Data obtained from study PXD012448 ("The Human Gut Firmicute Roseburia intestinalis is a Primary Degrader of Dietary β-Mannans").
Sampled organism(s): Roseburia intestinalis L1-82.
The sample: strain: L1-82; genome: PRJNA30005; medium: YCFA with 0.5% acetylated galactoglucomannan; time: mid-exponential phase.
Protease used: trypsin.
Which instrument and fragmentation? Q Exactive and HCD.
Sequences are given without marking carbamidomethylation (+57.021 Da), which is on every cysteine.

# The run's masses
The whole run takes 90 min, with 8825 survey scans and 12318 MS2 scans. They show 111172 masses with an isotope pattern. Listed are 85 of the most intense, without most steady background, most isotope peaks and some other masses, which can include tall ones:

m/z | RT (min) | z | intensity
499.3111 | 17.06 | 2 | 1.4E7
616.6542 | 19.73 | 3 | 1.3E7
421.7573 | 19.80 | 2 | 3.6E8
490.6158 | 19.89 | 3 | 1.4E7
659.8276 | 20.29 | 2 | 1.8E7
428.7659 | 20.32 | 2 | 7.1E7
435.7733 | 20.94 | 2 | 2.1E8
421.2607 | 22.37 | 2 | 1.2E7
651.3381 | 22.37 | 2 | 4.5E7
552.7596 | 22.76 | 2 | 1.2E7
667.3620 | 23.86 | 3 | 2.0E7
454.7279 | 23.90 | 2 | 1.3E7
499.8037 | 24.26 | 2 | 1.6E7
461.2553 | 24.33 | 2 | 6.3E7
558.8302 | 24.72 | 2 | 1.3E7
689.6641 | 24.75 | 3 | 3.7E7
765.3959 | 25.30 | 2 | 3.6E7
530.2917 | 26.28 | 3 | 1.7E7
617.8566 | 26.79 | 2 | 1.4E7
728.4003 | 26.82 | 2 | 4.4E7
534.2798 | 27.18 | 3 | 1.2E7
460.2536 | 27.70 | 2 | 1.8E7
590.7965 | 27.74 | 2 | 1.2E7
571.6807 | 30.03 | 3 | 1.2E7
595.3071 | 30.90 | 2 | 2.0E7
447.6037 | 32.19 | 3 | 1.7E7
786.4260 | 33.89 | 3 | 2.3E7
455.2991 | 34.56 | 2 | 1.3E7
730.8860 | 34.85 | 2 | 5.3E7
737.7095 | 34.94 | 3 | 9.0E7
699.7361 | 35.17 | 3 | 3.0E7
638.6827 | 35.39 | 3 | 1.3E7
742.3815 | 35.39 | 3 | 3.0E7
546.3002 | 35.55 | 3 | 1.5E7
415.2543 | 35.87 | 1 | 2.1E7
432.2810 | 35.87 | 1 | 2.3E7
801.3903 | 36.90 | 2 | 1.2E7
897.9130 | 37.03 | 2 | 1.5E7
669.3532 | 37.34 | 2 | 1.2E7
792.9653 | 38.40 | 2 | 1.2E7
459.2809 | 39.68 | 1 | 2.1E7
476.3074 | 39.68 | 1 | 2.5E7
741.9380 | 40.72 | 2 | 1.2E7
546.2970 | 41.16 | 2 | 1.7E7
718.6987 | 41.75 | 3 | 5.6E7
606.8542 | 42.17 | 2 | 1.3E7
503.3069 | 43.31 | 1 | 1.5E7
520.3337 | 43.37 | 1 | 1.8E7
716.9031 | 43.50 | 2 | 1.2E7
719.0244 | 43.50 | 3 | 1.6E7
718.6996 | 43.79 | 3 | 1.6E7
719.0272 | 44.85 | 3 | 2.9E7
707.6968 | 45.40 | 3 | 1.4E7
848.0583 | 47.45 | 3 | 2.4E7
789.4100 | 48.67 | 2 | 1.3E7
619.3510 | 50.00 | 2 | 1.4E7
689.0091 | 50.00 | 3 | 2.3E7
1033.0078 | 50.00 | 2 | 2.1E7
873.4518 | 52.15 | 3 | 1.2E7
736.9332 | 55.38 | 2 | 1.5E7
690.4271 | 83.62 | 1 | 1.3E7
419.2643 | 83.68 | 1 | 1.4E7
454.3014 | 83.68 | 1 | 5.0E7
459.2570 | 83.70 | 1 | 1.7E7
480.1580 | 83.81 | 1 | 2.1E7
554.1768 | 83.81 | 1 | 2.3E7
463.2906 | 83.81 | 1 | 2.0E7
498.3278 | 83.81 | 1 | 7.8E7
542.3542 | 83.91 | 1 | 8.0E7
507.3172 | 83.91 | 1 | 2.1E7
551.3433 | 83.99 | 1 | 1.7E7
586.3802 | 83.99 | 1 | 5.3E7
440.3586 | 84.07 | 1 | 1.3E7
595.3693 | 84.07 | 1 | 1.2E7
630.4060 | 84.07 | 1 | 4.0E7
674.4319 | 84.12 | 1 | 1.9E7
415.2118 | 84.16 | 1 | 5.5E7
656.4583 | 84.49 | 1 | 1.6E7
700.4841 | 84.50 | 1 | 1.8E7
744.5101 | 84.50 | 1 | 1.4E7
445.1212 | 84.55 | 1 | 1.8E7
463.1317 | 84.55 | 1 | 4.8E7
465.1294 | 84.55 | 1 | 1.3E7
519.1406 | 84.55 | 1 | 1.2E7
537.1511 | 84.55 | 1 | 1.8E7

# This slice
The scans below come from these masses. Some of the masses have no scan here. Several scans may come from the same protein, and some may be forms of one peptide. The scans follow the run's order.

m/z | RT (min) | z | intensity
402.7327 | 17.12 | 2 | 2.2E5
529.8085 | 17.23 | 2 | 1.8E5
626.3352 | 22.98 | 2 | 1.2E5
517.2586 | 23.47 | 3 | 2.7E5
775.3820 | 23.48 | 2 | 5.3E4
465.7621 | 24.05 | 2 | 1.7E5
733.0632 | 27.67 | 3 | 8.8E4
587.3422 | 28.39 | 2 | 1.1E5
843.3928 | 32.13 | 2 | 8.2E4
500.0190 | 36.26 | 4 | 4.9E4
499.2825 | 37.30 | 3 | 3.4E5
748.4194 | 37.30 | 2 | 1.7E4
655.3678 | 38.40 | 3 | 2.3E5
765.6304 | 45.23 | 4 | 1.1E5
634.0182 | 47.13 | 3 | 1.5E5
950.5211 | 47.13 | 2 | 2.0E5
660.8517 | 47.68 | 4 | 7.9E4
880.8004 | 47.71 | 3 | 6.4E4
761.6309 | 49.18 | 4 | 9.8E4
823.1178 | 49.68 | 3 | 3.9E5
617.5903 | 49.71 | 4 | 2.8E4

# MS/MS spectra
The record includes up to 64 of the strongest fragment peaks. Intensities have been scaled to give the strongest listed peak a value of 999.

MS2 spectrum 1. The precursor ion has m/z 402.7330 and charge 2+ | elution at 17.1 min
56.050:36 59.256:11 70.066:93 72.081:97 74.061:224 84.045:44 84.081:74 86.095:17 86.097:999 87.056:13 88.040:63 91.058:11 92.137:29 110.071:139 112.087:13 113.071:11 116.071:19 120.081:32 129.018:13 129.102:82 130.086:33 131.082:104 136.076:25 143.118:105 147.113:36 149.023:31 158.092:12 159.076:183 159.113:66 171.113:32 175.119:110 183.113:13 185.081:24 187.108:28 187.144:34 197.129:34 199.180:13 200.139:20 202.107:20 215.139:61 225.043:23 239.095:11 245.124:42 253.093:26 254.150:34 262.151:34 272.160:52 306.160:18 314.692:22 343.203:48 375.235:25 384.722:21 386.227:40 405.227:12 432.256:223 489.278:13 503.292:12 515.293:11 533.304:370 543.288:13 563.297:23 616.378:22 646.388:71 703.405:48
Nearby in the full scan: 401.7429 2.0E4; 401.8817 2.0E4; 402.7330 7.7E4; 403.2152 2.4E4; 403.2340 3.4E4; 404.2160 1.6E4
Possible peptides:
#1 TGLTGLSR 99%
Peaks accounted for:
| m/z | ion |
|---|---|
| 74.061 | a1 |
| 86.097 | L/I immonium |
| 112.087 | R-NH3 immonium |
| 131.082 | a2 |
| 143.118 | internal GL-CO |
| 158.092 | y1-NH3 |
| 159.076 | b2 |
| 171.113 | internal GL |
| 175.119 | y1 |
| 187.144 | internal LT-CO |
| 197.129 | internal LT-H2O |
| 215.139 | internal LT |
| 245.124 | y2-NH3 |
| 254.150 | b3-H2O |
| 262.151 | y2 |
| 272.160 | b3 |
| 314.692 | y6-H2O++ |
| 343.203 | y7-H2O++ |
| 375.235 | y3 |
| 432.256 | y4 |
| 515.293 | y5-H2O |
| 533.304 | y5 |
| 646.388 | y6 |
| 703.405 | y7 |

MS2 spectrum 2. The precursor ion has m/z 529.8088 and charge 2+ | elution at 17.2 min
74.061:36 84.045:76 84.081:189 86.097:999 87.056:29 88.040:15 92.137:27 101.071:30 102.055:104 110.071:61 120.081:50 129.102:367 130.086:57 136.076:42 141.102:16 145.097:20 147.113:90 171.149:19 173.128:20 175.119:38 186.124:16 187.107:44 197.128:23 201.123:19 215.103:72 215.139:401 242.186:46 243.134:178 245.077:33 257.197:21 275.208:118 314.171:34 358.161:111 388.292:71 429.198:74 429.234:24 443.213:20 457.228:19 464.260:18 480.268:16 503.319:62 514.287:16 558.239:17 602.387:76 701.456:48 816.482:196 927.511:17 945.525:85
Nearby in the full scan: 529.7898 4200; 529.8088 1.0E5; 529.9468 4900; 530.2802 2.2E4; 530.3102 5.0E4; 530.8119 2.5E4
Possible peptides:
#1 LEDVVDIKK 99%
Peaks accounted for:
| m/z | ion |
|---|---|
| 84.045 | E-H2O immonium |
| 84.081 | K-NH3 immonium |
| 86.097 | L/I immonium |
| 88.040 | D immonium |
| 102.055 | E immonium |
| 129.102 | y1-H2O |
| 130.086 | y1-NH3 |
| 147.113 | y1 |
| 187.107 | internal DV-CO |
| 215.103 | internal DV |
| 215.139 | a2 |
| 242.186 | internal IK |
| 243.134 | b2 |
| 245.077 | internal ED |
| 257.197 | y2-H2O |
| 275.208 | y2 |
| 314.171 | internal DVV |
| 358.161 | b3 |
| 388.292 | y3 |
| 429.198 | internal DVVD |
| 429.234 | a4 |
| 443.213 | internal EDVV |
| 457.228 | b4 |
| 464.260 | y8-H2O++ |
| 503.319 | y4 |
| 602.387 | y5 |
| 701.456 | y6 |
| 816.482 | y7 |
| 927.511 | y8-H2O |
| 945.525 | y8 |

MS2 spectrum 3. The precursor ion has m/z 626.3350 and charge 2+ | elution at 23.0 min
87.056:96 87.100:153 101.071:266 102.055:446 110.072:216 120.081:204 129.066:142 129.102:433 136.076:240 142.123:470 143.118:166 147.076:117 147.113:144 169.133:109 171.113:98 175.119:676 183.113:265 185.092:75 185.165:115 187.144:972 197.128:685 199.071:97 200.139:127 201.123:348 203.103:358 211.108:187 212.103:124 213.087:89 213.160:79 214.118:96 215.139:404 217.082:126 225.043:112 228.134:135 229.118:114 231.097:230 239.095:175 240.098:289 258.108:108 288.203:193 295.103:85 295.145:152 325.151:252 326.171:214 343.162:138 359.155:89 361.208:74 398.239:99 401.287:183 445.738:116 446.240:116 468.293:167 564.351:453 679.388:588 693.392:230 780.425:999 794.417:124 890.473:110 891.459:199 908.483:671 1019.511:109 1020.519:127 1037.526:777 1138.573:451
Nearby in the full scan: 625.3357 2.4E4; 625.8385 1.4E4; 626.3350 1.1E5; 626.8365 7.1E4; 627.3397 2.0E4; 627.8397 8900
Possible peptides:
#1 ITEQSEYLIR 99%
Peaks accounted for:
| m/z | ion |
|---|---|
| 101.071 | Q immonium |
| 102.055 | E immonium |
| 136.076 | Y immonium |
| 175.119 | y1 |
| 187.144 | a2 |
| 197.128 | b2-H2O |
| 199.071 | internal SE-H2O |
| 203.103 | internal TE-CO |
| 213.087 | internal TE-H2O |
| 215.139 | b2 |
| 217.082 | internal SE |
| 231.097 | internal TE |
| 240.098 | internal EQ-H2O |
| 258.108 | internal EQ |
| 288.203 | y2 |
| 326.171 | b3-H2O |
| 359.155 | internal TEQ |
| 401.287 | y3 |
| 445.738 | y7-H2O++ |
| 446.240 | y7-H2O++ M+1 |
| 564.351 | y4 |
| 693.392 | y5 |
| 780.425 | y6 |
| 890.473 | y7-H2O |
| 891.459 | y7-NH3 |
| 908.483 | y7 |
| 1019.511 | y8-H2O |
| 1020.519 | y8-H2O M+1 |
| 1037.526 | y8 |
| 1138.573 | y9 |

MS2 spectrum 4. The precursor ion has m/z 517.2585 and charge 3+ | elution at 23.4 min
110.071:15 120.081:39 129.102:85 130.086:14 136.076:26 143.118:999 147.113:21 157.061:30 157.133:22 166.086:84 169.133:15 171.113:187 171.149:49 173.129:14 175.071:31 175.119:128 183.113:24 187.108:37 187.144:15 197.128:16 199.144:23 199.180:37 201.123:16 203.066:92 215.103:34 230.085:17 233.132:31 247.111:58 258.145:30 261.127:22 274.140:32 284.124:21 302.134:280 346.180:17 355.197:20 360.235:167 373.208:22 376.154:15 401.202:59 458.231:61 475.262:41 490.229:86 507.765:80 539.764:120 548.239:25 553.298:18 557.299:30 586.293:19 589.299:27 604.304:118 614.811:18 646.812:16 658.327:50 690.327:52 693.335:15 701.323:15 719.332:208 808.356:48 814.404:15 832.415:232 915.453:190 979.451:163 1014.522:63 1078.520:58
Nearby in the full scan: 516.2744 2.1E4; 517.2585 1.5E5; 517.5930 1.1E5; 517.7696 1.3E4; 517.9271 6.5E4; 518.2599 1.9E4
Possible peptides:
#1 GISDVVM(+15.99)LDEDGKR 99%
Peaks accounted for:
| m/z | ion |
|---|---|
| 143.118 | a2 |
| 171.113 | b2 |
| 171.149 | internal VV-CO |
| 173.129 | internal IS-CO |
| 175.071 | internal SD-CO |
| 175.119 | y1 |
| 183.113 | internal IS-H2O |
| 187.108 | internal DV-CO |
| 199.144 | internal VV |
| 201.123 | internal IS |
| 203.066 | internal SD |
| 215.103 | internal DV |
| 233.132 | internal M(+15.99)L-CO |
| 247.111 | internal VM(+15.99) |
| 258.145 | b3 |
| 261.127 | internal M(+15.99)L |
| 284.124 | internal SDV-H2O |
| 302.134 | internal SDV |
| 346.180 | internal VVM(+15.99) |
| 360.235 | y3 |
| 376.154 | internal M(+15.99)LD |
| 401.202 | internal SDVV |
| 458.231 | y4-NH3 |
| 475.262 | y4 |
| 490.229 | y8++ |
| 507.765 | y9-CH4SO++ |
| 539.764 | y9++ |
| 553.298 | b6-H2O |
| 557.299 | y10-CH4SO++ |
| 586.293 | y5-H2O |
| 589.299 | y10++ |
| 604.304 | y5 |
| 614.811 | y11-CH4SO++ |
| 646.812 | y11++ |
| 658.327 | y12-CH4SO++ |
| 690.327 | y12++ |
| 701.323 | y6-H2O |
| 719.332 | y6 |
| 814.404 | y7-H2O |
| 832.415 | y7 |
| 915.453 | y8-CH4SO |
| 979.451 | y8 |
| 1014.522 | y9-CH4SO |
| 1078.520 | y9 |

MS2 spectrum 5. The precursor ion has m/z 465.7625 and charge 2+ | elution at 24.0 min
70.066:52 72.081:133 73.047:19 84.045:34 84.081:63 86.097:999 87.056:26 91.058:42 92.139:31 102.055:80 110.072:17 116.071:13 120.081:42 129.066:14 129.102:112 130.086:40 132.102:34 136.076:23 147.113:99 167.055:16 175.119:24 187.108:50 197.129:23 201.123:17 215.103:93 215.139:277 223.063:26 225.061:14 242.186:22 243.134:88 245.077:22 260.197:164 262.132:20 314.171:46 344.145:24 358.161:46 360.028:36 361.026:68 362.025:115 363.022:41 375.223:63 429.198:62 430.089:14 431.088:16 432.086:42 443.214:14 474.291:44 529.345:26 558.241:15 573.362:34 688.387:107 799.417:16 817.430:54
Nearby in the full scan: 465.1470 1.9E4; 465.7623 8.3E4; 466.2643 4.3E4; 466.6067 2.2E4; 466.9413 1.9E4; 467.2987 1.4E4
Compared with scan 2, the neutral mass is about 128.09 Da lighter. Recurring here: scan 2's b2, b3 and y1. Shifted by that mass: that scan's y3 to 260.197 (y2 here), y4 to 375.223 (y3 here), y5 to 474.291 (y4 here), y6 to 573.362 (y5 here), y7 to 688.387 (y6 here).
Possible peptides:
#1 LEDVVDIK 99%
Peaks accounted for:
| m/z | ion |
|---|---|
| 72.081 | V immonium |
| 84.045 | E-H2O immonium |
| 84.081 | K-NH3 immonium |
| 86.097 | L/I immonium |
| 102.055 | E immonium |
| 129.102 | y1-H2O |
| 130.086 | y1-NH3 |
| 147.113 | y1 |
| 187.108 | internal DV-CO |
| 215.103 | internal DV |
| 215.139 | a2 |
| 242.186 | y2-H2O |
| 243.134 | b2 |
| 245.077 | internal ED |
| 260.197 | y2 |
| 314.171 | internal DVV |
| 344.145 | internal EDV |
| 358.161 | b3 |
| 375.223 | y3 |
| 429.198 | internal DVVD |
| 443.214 | internal EDVV |
| 474.291 | y4 |
| 573.362 | y5 |
| 688.387 | y6 |
| 799.417 | y7-H2O |
| 817.430 | y7 |

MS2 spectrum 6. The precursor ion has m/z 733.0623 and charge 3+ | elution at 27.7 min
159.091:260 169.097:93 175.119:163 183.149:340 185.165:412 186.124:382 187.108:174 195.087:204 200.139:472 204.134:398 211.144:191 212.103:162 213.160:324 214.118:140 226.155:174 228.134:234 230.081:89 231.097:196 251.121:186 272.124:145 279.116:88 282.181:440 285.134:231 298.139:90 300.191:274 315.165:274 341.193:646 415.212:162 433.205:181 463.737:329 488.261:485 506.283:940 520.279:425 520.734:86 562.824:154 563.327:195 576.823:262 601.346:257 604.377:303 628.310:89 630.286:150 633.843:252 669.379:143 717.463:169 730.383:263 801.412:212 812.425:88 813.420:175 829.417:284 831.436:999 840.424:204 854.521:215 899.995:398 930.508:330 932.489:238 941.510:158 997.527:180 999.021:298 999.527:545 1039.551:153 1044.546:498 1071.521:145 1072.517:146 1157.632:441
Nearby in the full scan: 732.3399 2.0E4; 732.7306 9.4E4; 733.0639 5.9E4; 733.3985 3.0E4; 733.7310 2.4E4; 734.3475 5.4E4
Possible peptides:
#1 AKDTERQPILNVTEIFHGK selected as M+1 99%
Peaks accounted for:
| m/z | ion |
|---|---|
| 183.149 | internal PI-CO |
| 186.124 | y2-H2O |
| 187.108 | y2-NH3 |
| 195.087 | internal HG |
| 200.139 | b2 |
| 204.134 | y2 |
| 211.144 | internal PI |
| 214.118 | internal NV |
| 228.134 | internal LN |
| 231.097 | internal TE |
| 285.134 | internal FH |
| 298.139 | b3-NH3 |
| 315.165 | b3 |
| 341.193 | y3 |
| 415.212 | b7++ |
| 463.737 | b8++ |
| 488.261 | y4 |
| 520.279 | b9++ |
| 576.823 | b10++ |
| 601.346 | y5 |
| 633.843 | b11++ |
| 730.383 | y6 |
| 813.420 | y7-H2O |
| 829.417 | b7 |
| 831.436 | y7 |
| 930.508 | y8 |
| 941.510 | y16++ |
| 999.021 | y17++ |
| 999.527 | y17++ M+1 |
| 1039.551 | b9 |
| 1044.546 | y9 |
| 1157.632 | y10 |

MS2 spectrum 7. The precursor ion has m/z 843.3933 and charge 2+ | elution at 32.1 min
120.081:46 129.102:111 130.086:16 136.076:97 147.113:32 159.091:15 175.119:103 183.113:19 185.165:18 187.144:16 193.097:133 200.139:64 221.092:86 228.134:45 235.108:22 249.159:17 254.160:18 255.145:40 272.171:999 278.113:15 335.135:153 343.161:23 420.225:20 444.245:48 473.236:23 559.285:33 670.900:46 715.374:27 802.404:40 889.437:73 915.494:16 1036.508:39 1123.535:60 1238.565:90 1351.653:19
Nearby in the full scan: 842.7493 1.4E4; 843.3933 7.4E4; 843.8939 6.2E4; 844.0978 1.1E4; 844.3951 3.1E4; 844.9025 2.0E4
Possible peptides:
#1 GYNIDSFSSGVTADPR 99%
Peaks accounted for:
| m/z | ion |
|---|---|
| 120.081 | F immonium |
| 136.076 | Y immonium |
| 175.119 | y1 |
| 193.097 | a2 |
| 200.139 | internal NI-CO |
| 221.092 | b2 |
| 228.134 | internal NI |
| 235.108 | internal SF |
| 254.160 | y2-H2O |
| 255.145 | y2-NH3 |
| 272.171 | y2 |
| 278.113 | internal YN |
| 335.135 | b3 |
| 343.161 | internal NID |
| 559.285 | y5 |
| 715.374 | y7 |
| 802.404 | y8 |
| 889.437 | y9 |
| 1036.508 | y10 |
| 1123.535 | y11 |
| 1238.565 | y12 |
| 1351.653 | y13 |

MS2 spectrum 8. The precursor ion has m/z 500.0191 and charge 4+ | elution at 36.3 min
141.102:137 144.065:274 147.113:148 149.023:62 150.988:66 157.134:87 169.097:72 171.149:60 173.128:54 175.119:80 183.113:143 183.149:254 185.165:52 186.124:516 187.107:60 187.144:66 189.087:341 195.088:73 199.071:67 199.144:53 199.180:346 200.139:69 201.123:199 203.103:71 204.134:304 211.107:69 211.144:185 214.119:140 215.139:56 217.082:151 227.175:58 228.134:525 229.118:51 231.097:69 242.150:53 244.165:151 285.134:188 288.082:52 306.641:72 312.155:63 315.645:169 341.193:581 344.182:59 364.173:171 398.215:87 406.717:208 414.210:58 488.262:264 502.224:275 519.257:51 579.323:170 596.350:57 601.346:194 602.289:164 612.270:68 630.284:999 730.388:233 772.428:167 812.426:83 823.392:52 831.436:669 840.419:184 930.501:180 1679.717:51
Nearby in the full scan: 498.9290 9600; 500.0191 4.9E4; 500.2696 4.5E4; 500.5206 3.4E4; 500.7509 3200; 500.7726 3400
Possible peptides:
#1 DTERQPILNVTEIFHGK 99%
Peaks accounted for:
| m/z | ion |
|---|---|
| 147.113 | y1 |
| 183.149 | internal PI-CO |
| 186.124 | y2-H2O |
| 187.107 | y2-NH3 |
| 189.087 | a2 |
| 195.088 | internal HG |
| 199.071 | b2-H2O |
| 199.180 | internal IL-CO |
| 200.139 | internal LN-CO |
| 201.123 | y5+++ |
| 203.103 | internal TE-CO |
| 204.134 | y2 |
| 211.144 | internal PI |
| 214.119 | internal NV |
| 217.082 | b2 |
| 227.175 | internal IL |
| 228.134 | internal LN |
| 231.097 | internal TE |
| 285.134 | internal FH |
| 306.641 | b5-H2O++ |
| 315.645 | b5++ |
| 341.193 | y3 |
| 344.182 | internal TEI |
| 364.173 | b6++ |
| 414.210 | internal ERQ |
| 488.262 | y4 |
| 502.224 | b4 |
| 579.323 | y10++ |
| 601.346 | y5 |
| 602.289 | a5 |
| 612.270 | b5-H2O |
| 630.284 | b5 |
| 730.388 | y6 |
| 812.426 | a7 |
| 823.392 | b7-NH3 |
| 831.436 | y7 |
| 840.419 | b7 |
| 930.501 | y8 |

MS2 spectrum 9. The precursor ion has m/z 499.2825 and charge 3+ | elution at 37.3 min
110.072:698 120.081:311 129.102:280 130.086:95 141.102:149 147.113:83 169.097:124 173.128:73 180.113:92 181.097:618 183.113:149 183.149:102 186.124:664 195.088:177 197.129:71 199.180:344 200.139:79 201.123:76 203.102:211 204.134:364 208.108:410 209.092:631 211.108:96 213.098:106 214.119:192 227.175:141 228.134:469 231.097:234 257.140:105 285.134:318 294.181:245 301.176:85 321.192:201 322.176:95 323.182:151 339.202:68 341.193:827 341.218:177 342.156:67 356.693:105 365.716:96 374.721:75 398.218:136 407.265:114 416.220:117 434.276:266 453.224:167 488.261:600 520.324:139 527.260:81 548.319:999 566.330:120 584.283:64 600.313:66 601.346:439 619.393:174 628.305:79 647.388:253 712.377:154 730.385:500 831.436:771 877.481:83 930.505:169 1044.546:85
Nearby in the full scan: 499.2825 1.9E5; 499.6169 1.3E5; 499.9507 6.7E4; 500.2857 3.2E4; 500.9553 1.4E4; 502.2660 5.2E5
Against scan 8, the neutral mass is about 501.22 Da lighter. Recurring here: scan 8's y1, y2, y3, y4, y5, y6, y7 and y8. Moved by the same mass: that scan's b7 to 339.202 (b3 here).
Possible peptides:
#1 QPILNVTEIFHGK 99%
Peaks accounted for:
| m/z | ion |
|---|---|
| 110.072 | H immonium |
| 120.081 | F immonium |
| 129.102 | y1-H2O |
| 130.086 | y1-NH3 |
| 147.113 | y1 |
| 173.128 | internal VT-CO |
| 183.113 | internal VT-H2O |
| 186.124 | y2-H2O |
| 195.088 | internal HG |
| 199.180 | internal IL-CO |
| 200.139 | internal LN-CO |
| 201.123 | internal VT |
| 203.102 | internal TE-CO |
| 204.134 | y2 |
| 208.108 | b2-H2O |
| 209.092 | b2-NH3 |
| 214.119 | internal NV |
| 227.175 | internal IL |
| 228.134 | internal LN |
| 231.097 | internal TE |
| 257.140 | internal FH-CO |
| 285.134 | internal FH |
| 301.176 | y5++ |
| 321.192 | b3-H2O |
| 322.176 | b3-NH3 |
| 323.182 | y3-H2O |
| 339.202 | b3 |
| 341.193 | y3 |
| 341.218 | internal ILN |
| 342.156 | internal FHG |
| 356.693 | y6-H2O++ |
| 398.218 | internal IFH |
| 416.220 | y7++ |
| 434.276 | b4-H2O |
| 488.261 | y4 |
| 527.260 | internal EIFH |
| 548.319 | b5-H2O |
| 566.330 | b5 |
| 601.346 | y5 |
| 647.388 | b6-H2O |
| 712.377 | y6-H2O |
| 730.385 | y6 |
| 831.436 | y7 |
| 877.481 | b8-H2O |
| 930.505 | y8 |
| 1044.546 | y9 |

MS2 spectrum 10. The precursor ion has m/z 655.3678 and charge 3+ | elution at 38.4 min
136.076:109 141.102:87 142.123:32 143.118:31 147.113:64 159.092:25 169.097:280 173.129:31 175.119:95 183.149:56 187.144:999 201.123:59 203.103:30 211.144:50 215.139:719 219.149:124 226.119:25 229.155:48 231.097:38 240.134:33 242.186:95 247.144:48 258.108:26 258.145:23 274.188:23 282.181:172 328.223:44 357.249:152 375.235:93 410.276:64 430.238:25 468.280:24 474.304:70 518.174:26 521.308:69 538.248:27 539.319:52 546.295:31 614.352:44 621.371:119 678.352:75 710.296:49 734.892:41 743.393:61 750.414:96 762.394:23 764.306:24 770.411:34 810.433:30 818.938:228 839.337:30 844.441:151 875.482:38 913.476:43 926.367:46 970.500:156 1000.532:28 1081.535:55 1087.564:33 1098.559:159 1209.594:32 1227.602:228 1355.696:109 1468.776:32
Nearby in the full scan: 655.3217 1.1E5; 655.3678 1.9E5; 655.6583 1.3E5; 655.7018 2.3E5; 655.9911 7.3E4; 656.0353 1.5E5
Possible peptides:
#1 TIIPALKEQGYEFVTVR 99%
Peaks accounted for:
| m/z | ion |
|---|---|
| 136.076 | Y immonium |
| 141.102 | internal PA-CO |
| 169.097 | internal PA |
| 173.129 | internal VT-CO |
| 175.119 | y1 |
| 183.149 | internal IP-CO |
| 187.144 | a2 |
| 201.123 | internal VT |
| 211.144 | internal IP |
| 215.139 | b2 |
| 219.149 | internal FV-CO |
| 240.134 | internal KE-H2O |
| 242.186 | internal LK |
| 247.144 | internal FV |
| 258.108 | internal EQ |
| 258.145 | internal KE |
| 274.188 | y2 |
| 282.181 | internal IPA |
| 328.223 | b3 |
| 375.235 | y3 |
| 410.276 | internal PALK |
| 474.304 | y4 |
| 539.319 | internal PALKE |
| 546.295 | y14+++ |
| 621.371 | y5 |
| 678.352 | y11++ |
| 734.892 | y12++ |
| 750.414 | y6 |
| 770.411 | y13++ |
| 810.433 | y14-NH3++ |
| 818.938 | y14++ |
| 875.482 | y15++ |
| 913.476 | y7 |
| 970.500 | y8 |
| 1081.535 | y9-NH3 |
| 1098.559 | y9 |
| 1209.594 | y10-H2O |
| 1227.602 | y10 |
| 1355.696 | y11 |
| 1468.776 | y12 |

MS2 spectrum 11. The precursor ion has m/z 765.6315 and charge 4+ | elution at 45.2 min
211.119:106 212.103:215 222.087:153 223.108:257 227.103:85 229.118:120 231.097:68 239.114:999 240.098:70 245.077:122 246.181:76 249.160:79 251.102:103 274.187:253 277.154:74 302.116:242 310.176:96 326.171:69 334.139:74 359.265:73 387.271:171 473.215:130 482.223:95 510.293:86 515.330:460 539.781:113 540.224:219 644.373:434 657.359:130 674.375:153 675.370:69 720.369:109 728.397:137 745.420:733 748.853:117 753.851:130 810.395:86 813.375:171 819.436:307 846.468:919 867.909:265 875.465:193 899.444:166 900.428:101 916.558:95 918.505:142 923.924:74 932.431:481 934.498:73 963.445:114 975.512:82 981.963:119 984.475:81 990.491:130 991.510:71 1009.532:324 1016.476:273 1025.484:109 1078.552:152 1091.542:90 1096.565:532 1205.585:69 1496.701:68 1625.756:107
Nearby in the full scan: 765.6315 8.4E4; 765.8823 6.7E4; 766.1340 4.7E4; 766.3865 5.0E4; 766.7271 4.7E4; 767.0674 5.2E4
Possible peptides:
#1 THPGM(+15.99)PELNDREILDEVSYTTEQIVR selected as M+1 98%
Peaks accounted for:
| m/z | ion |
|---|---|
| 211.119 | a2 |
| 223.108 | internal SY-CO |
| 227.103 | internal PE |
| 229.118 | internal LD |
| 231.097 | internal TE |
| 239.114 | b2 |
| 245.077 | internal DE |
| 251.102 | internal SY |
| 274.187 | y2 |
| 302.116 | internal PGM(+15.99) |
| 387.271 | y3 |
| 515.330 | y4 |
| 539.781 | y9-H2O++ |
| 540.224 | b5 |
| 644.373 | y5 |
| 728.397 | y6-NH3 |
| 745.420 | y6 |
| 753.851 | b13++ |
| 810.395 | b14++ |
| 846.468 | y7 |
| 867.909 | b15++ |
| 923.924 | b16-NH3++ |
| 932.431 | b16++ |
| 981.963 | b17++ |
| 1009.532 | y8 |
| 1016.476 | b18-H2O++ |
| 1025.484 | b18++ |
| 1078.552 | y9-H2O |
| 1096.565 | y9 |

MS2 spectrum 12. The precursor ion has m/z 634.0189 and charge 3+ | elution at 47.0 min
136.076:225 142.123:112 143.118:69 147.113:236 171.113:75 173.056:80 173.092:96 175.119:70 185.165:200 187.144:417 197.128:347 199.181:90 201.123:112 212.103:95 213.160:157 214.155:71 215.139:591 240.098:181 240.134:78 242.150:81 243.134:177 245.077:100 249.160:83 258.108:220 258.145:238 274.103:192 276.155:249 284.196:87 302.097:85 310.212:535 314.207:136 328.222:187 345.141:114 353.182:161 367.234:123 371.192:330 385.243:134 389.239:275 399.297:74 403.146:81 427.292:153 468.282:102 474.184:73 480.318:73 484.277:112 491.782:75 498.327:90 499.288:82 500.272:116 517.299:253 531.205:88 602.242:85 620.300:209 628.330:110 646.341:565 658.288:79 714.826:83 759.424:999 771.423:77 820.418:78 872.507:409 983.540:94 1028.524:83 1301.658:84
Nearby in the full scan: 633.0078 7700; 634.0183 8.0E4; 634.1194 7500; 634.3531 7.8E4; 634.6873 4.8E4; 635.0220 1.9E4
Possible peptides:
#1 ITIVATGDEQILEQIEK 99%
Peaks accounted for:
| m/z | ion |
|---|---|
| 143.118 | internal VA-CO |
| 147.113 | y1 |
| 171.113 | internal VA |
| 173.056 | internal GD |
| 173.092 | internal AT |
| 185.165 | internal IV-CO |
| 187.144 | a2 |
| 197.128 | b2-H2O |
| 213.160 | internal IV |
| 214.155 | internal QI-CO |
| 215.139 | b2 |
| 240.098 | internal EQ-H2O |
| 242.150 | internal QI |
| 243.134 | internal LE |
| 245.077 | internal DE |
| 258.108 | internal EQ |
| 258.145 | y2-H2O |
| 274.103 | internal TGD |
| 276.155 | y2 |
| 284.196 | internal IVA |
| 302.097 | internal GDE |
| 310.212 | b3-H2O |
| 314.207 | internal TIV |
| 328.222 | b3 |
| 345.141 | internal ATGD |
| 353.182 | internal EQI-H2O |
| 371.192 | internal EQI |
| 385.243 | internal TIVA |
| 389.239 | y3 |
| 399.297 | a4 |
| 403.146 | internal TGDE |
| 427.292 | b4 |
| 480.318 | b5-H2O |
| 484.277 | internal EQIL |
| 491.782 | y8-H2O++ |
| 498.327 | b5 |
| 499.288 | y4-H2O |
| 500.272 | y4-NH3 |
| 517.299 | y4 |
| 646.341 | y5 |
| 759.424 | y6 |
| 771.423 | b8 |
| 872.507 | y7 |
| 983.540 | y8-NH3 |
| 1028.524 | b10 |
| 1301.658 | y11 |

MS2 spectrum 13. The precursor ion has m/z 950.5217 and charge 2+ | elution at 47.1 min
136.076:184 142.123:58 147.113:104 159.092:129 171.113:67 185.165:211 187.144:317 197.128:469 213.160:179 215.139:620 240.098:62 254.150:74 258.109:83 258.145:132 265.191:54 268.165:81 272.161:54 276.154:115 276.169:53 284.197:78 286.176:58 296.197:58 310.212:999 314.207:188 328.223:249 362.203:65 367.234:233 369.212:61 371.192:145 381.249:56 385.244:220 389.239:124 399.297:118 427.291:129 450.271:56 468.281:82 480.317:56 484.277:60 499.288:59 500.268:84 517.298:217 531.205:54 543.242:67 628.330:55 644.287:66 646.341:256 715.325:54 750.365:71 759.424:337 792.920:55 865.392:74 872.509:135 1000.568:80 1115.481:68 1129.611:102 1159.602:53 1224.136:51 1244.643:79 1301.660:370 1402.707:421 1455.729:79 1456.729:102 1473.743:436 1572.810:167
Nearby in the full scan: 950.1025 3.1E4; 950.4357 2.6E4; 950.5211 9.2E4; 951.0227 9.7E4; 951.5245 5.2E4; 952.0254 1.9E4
Same neutral mass as scan 12, in a different charge state and at about the same time. The peaks in common include that scan's y1, y2, y3, y4, y5, y6, y7 and y11.
Possible peptides:
#1 ITIVATGDEQILEQIEK 99%
Peaks accounted for:
| m/z | ion |
|---|---|
| 147.113 | y1 |
| 171.113 | internal VA |
| 185.165 | internal IV-CO |
| 187.144 | a2 |
| 197.128 | b2-H2O |
| 213.160 | internal IV |
| 215.139 | b2 |
| 240.098 | internal EQ-H2O |
| 254.150 | internal VAT-H2O |
| 258.109 | internal EQ |
| 258.145 | y2-H2O |
| 272.161 | internal VAT |
| 276.154 | y2 |
| 284.197 | internal IVA |
| 296.197 | internal TIV-H2O |
| 310.212 | b3-H2O |
| 314.207 | internal TIV |
| 328.223 | b3 |
| 371.192 | internal EQI |
| 385.244 | internal TIVA |
| 389.239 | y3 |
| 399.297 | a4 |
| 427.291 | b4 |
| 480.317 | b5-H2O |
| 484.277 | internal EQIL |
| 499.288 | y4-H2O |
| 500.268 | y4-NH3 |
| 517.298 | y4 |
| 628.330 | y5-H2O |
| 646.341 | y5 |
| 759.424 | y6 |
| 872.509 | y7 |
| 1000.568 | y8 |
| 1129.611 | y9 |
| 1244.643 | y10 |
| 1301.660 | y11 |
| 1402.707 | y12 |
| 1455.729 | y13-H2O |
| 1456.729 | y13-NH3 |
| 1473.743 | y13 |
| 1572.810 | y14 |

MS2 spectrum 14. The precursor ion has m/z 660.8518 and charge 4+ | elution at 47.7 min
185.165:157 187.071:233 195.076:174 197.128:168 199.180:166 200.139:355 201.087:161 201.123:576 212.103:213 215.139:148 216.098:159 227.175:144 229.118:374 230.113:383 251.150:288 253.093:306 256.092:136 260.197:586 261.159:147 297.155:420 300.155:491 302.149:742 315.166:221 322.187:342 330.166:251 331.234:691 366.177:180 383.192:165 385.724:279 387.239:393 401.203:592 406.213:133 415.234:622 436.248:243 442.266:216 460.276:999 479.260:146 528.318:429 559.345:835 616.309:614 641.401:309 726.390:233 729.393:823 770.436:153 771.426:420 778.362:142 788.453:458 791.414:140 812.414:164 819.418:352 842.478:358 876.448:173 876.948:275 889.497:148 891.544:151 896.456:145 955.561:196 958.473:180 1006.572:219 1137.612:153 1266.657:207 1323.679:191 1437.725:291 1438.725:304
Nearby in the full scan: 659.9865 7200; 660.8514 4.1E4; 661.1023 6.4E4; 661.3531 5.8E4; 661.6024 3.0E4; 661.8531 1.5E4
Possible peptides:
#1 DAKPGFIILLHDMEGNTQTVEAIK 99%
Peaks accounted for:
| m/z | ion |
|---|---|
| 187.071 | b2 |
| 199.180 | internal II-CO |
| 200.139 | internal AK |
| 201.087 | internal EA |
| 201.123 | internal TV |
| 212.103 | internal TQ-H2O |
| 216.098 | internal NT |
| 227.175 | internal II |
| 229.118 | internal VE |
| 230.113 | internal TQ |
| 251.150 | internal LH |
| 253.093 | internal HD |
| 260.197 | y2 |
| 261.159 | internal FI |
| 297.155 | b3-H2O |
| 300.155 | internal VEA |
| 302.149 | internal PGF |
| 315.166 | b3 |
| 322.187 | y6-NH3++ |
| 330.166 | internal TVE |
| 331.234 | y3 |
| 366.177 | internal LHD |
| 385.724 | y7-H2O++ |
| 401.203 | internal TVEA |
| 415.234 | internal PGFI |
| 436.248 | y8-H2O++ |
| 442.266 | y4-H2O |
| 460.276 | y4 |
| 479.260 | internal LLHD |
| 528.318 | internal PGFII |
| 559.345 | y5 |
| 616.309 | b6 |
| 641.401 | internal PGFIIL |
| 726.390 | b13++ |
| 729.393 | b7 |
| 770.436 | y7-H2O |
| 771.426 | y7-NH3 |
| 778.362 | y14-NH3++ |
| 788.453 | y7 |
| 819.418 | b15++ |
| 842.478 | b8 |
| 876.448 | b16++ |
| 876.948 | b16++ M+1 |
| 889.497 | y8 |
| 955.561 | b9 |

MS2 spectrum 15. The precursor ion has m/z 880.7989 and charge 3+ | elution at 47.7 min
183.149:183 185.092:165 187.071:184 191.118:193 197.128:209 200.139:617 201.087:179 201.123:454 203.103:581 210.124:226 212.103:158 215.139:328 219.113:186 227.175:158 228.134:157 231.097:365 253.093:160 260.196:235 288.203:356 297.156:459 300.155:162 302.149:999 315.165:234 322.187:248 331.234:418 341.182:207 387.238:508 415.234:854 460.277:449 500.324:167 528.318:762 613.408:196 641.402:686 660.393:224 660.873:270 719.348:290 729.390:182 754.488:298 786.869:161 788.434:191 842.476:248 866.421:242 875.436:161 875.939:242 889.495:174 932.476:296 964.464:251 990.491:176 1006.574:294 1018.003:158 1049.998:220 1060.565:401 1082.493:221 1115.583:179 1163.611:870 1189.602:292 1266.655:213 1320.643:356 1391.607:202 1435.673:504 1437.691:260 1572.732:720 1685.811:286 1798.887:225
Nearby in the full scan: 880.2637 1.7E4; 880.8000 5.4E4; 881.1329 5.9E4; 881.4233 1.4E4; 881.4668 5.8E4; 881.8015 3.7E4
The same neutral mass as scan 14, in a different charge state and at about the same time. Shared peaks include scan 14's b2, b3, b7, b8, y2, y3, y4 and y8.
Possible peptides:
#1 DAKPGFIILLHDMEGNTQTVEAIK 99%
Peaks accounted for:
| m/z | ion |
|---|---|
| 187.071 | b2 |
| 260.196 | y2 |
| 297.156 | b3-H2O |
| 300.155 | internal VEA |
| 302.149 | internal PGF |
| 315.165 | b3 |
| 322.187 | y6-NH3++ |
| 331.234 | y3 |
| 415.234 | internal PGFI |
| 460.277 | y4 |
| 528.318 | internal PGFII |
| 641.402 | internal PGFIIL |
| 660.393 | y6 |
| 660.873 | b12++ |
| 729.390 | b7 |
| 786.869 | y14++ |
| 842.476 | b8 |
| 889.495 | y8 |
| 1060.565 | y10 |
| 1163.611 | y21++ |
| 1189.602 | y11 |
| 1320.643 | y12 |
| 1435.673 | y13 |
| 1572.732 | y14 |
| 1685.811 | y15 |
| 1798.887 | y16 |

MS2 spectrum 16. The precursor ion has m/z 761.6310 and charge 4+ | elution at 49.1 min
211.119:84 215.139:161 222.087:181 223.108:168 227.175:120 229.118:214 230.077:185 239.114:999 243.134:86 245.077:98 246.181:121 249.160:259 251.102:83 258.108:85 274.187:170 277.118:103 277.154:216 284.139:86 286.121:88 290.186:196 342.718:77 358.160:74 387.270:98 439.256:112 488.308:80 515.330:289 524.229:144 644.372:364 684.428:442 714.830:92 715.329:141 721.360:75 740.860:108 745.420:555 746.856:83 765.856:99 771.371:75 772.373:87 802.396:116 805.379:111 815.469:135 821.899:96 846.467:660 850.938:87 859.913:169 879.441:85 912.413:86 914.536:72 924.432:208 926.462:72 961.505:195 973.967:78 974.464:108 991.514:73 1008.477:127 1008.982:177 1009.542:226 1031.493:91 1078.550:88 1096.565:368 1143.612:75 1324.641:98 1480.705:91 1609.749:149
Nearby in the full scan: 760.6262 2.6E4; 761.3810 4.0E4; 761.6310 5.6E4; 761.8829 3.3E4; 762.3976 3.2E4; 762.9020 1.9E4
Possible peptides:
#1 THPGMPELNDREILDEVSYTTEQIVR selected as M+1 99%
Peaks accounted for:
| m/z | ion |
|---|---|
| 211.119 | a2 |
| 215.139 | internal EL-CO |
| 223.108 | internal SY-CO |
| 227.175 | internal IL |
| 229.118 | internal LD |
| 230.077 | internal ND |
| 239.114 | b2 |
| 243.134 | internal EL |
| 245.077 | internal DE |
| 251.102 | internal SY |
| 258.108 | internal EQ |
| 274.187 | y2 |
| 286.121 | internal PGM |
| 358.160 | internal LDE |
| 387.270 | y3 |
| 515.330 | y4 |
| 524.229 | b5 |
| 644.372 | y5 |
| 745.420 | y6 |
| 802.396 | b14++ |
| 846.467 | y7 |
| 859.913 | b15++ |
| 924.432 | b16++ |
| 973.967 | b17++ |
| 974.464 | b17++ M+1 |
| 991.514 | y8-H2O |
| 1008.477 | b18-H2O++ |
| 1008.982 | b18-H2O++ M+1 |
| 1078.550 | y9-H2O |
| 1096.565 | y9 |

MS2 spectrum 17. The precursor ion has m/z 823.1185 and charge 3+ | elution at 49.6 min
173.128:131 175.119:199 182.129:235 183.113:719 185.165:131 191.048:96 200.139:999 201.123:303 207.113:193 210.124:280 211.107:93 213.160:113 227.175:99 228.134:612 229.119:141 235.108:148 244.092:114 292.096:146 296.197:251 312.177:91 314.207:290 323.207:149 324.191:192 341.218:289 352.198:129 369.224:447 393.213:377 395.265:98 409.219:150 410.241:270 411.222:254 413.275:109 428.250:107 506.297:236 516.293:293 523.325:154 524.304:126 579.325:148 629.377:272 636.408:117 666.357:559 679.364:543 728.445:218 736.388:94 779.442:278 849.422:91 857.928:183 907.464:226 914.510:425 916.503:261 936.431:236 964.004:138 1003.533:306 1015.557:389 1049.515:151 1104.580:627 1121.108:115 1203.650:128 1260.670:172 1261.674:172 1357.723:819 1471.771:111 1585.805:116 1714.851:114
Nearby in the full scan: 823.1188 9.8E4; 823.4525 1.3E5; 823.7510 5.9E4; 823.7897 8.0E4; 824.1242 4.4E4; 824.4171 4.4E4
Possible peptides:
#1 QVLSLLVENNPGVTSHISGLFSR 99%
Peaks accounted for:
| m/z | ion |
|---|---|
| 173.128 | internal LS-CO |
| 175.119 | y1 |
| 183.113 | internal LS-H2O |
| 185.165 | internal VL-CO |
| 200.139 | a2 |
| 201.123 | internal LS |
| 207.113 | internal FS-CO |
| 210.124 | b2-H2O |
| 211.107 | b2-NH3 |
| 213.160 | internal VL |
| 227.175 | internal LL |
| 228.134 | b2 |
| 229.119 | internal VE |
| 235.108 | internal FS |
| 244.092 | internal EN |
| 296.197 | internal LSL-H2O |
| 314.207 | internal LSL |
| 323.207 | b3-H2O |
| 324.191 | b3-NH3 |
| 341.218 | b3 |
| 409.219 | y3 |
| 410.241 | b4-H2O |
| 411.222 | b4-NH3 |
| 413.275 | internal VLSL |
| 428.250 | b4 |
| 523.325 | b5-H2O |
| 524.304 | b5-NH3 |
| 579.325 | y5 |
| 636.408 | b6-H2O |
| 666.357 | y6 |
| 679.364 | y13++ |
| 736.388 | y14++ |
| 779.442 | y7 |
| 849.422 | y16-NH3++ |
| 857.928 | y16++ |
| 907.464 | y17++ |
| 916.503 | y8 |
| 964.004 | y18++ |
| 1003.533 | y9 |
| 1104.580 | y10 |
| 1203.650 | y11 |
| 1260.670 | y12 |
| 1261.674 | y12 M+1 |
| 1357.723 | y13 |
| 1471.771 | y14 |
| 1585.805 | y15 |
| 1714.851 | y16 |

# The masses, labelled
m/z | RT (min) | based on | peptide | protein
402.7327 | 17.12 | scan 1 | TGLTGLSR | ilvN
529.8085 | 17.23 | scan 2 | LEDVVDIKK | ilvN
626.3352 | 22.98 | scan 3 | ITEQSEYLIR | Bifunctional xylanase/deacetylase (C7GD91)
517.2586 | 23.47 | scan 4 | GISDVVM(+15.99)LDEDGKR | ilvN
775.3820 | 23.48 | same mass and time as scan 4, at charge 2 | GISDVVM(+15.99)LDEDGKR | ilvN
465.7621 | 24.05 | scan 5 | LEDVVDIK | ilvN
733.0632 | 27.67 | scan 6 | AKDTERQPILNVTEIFHGK selected as M+1 | ilvN
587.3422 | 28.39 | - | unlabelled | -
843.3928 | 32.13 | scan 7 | GYNIDSFSSGVTADPR | ilvN
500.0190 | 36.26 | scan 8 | DTERQPILNVTEIFHGK | ilvN
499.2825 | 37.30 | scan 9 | QPILNVTEIFHGK | ilvN
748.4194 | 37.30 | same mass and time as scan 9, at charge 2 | QPILNVTEIFHGK | ilvN
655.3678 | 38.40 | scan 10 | TIIPALKEQGYEFVTVR | Bifunctional xylanase/deacetylase (C7GD91)
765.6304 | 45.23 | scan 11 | THPGM(+15.99)PELNDREILDEVSYTTEQIVR selected as M+1 | Bifunctional xylanase/deacetylase (C7GD91)
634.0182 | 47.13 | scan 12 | ITIVATGDEQILEQIEK | ilvN
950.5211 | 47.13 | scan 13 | ITIVATGDEQILEQIEK | ilvN
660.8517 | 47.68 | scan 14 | DAKPGFIILLHDMEGNTQTVEAIK | Bifunctional xylanase/deacetylase (C7GD91)
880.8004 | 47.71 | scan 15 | DAKPGFIILLHDMEGNTQTVEAIK | Bifunctional xylanase/deacetylase (C7GD91)
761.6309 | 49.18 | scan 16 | THPGMPELNDREILDEVSYTTEQIVR selected as M+1 | Bifunctional xylanase/deacetylase (C7GD91)
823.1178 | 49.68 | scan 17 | QVLSLLVENNPGVTSHISGLFSR | ilvN
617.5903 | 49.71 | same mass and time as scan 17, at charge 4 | QVLSLLVENNPGVTSHISGLFSR | ilvN

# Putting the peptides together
- Scans 1, 2, 4, 5, 6, 7, 8, 9, 12, 13 and 17: 10 peptides of Acetolactate synthase small subunit (ilvN, C7GFH2). These scans cover residues 4-26, 28-43, 47-63, 68-76, 94-112 and 150-171 of its 174 residues.
- Scans 3, 10, 11, 14, 15 and 16: 4 peptides of Bifunctional xylanase/deacetylase (RIL182_02701, C7GD91). These scans cover residues 43-52, 67-92 and 145-185 of its 212 residues.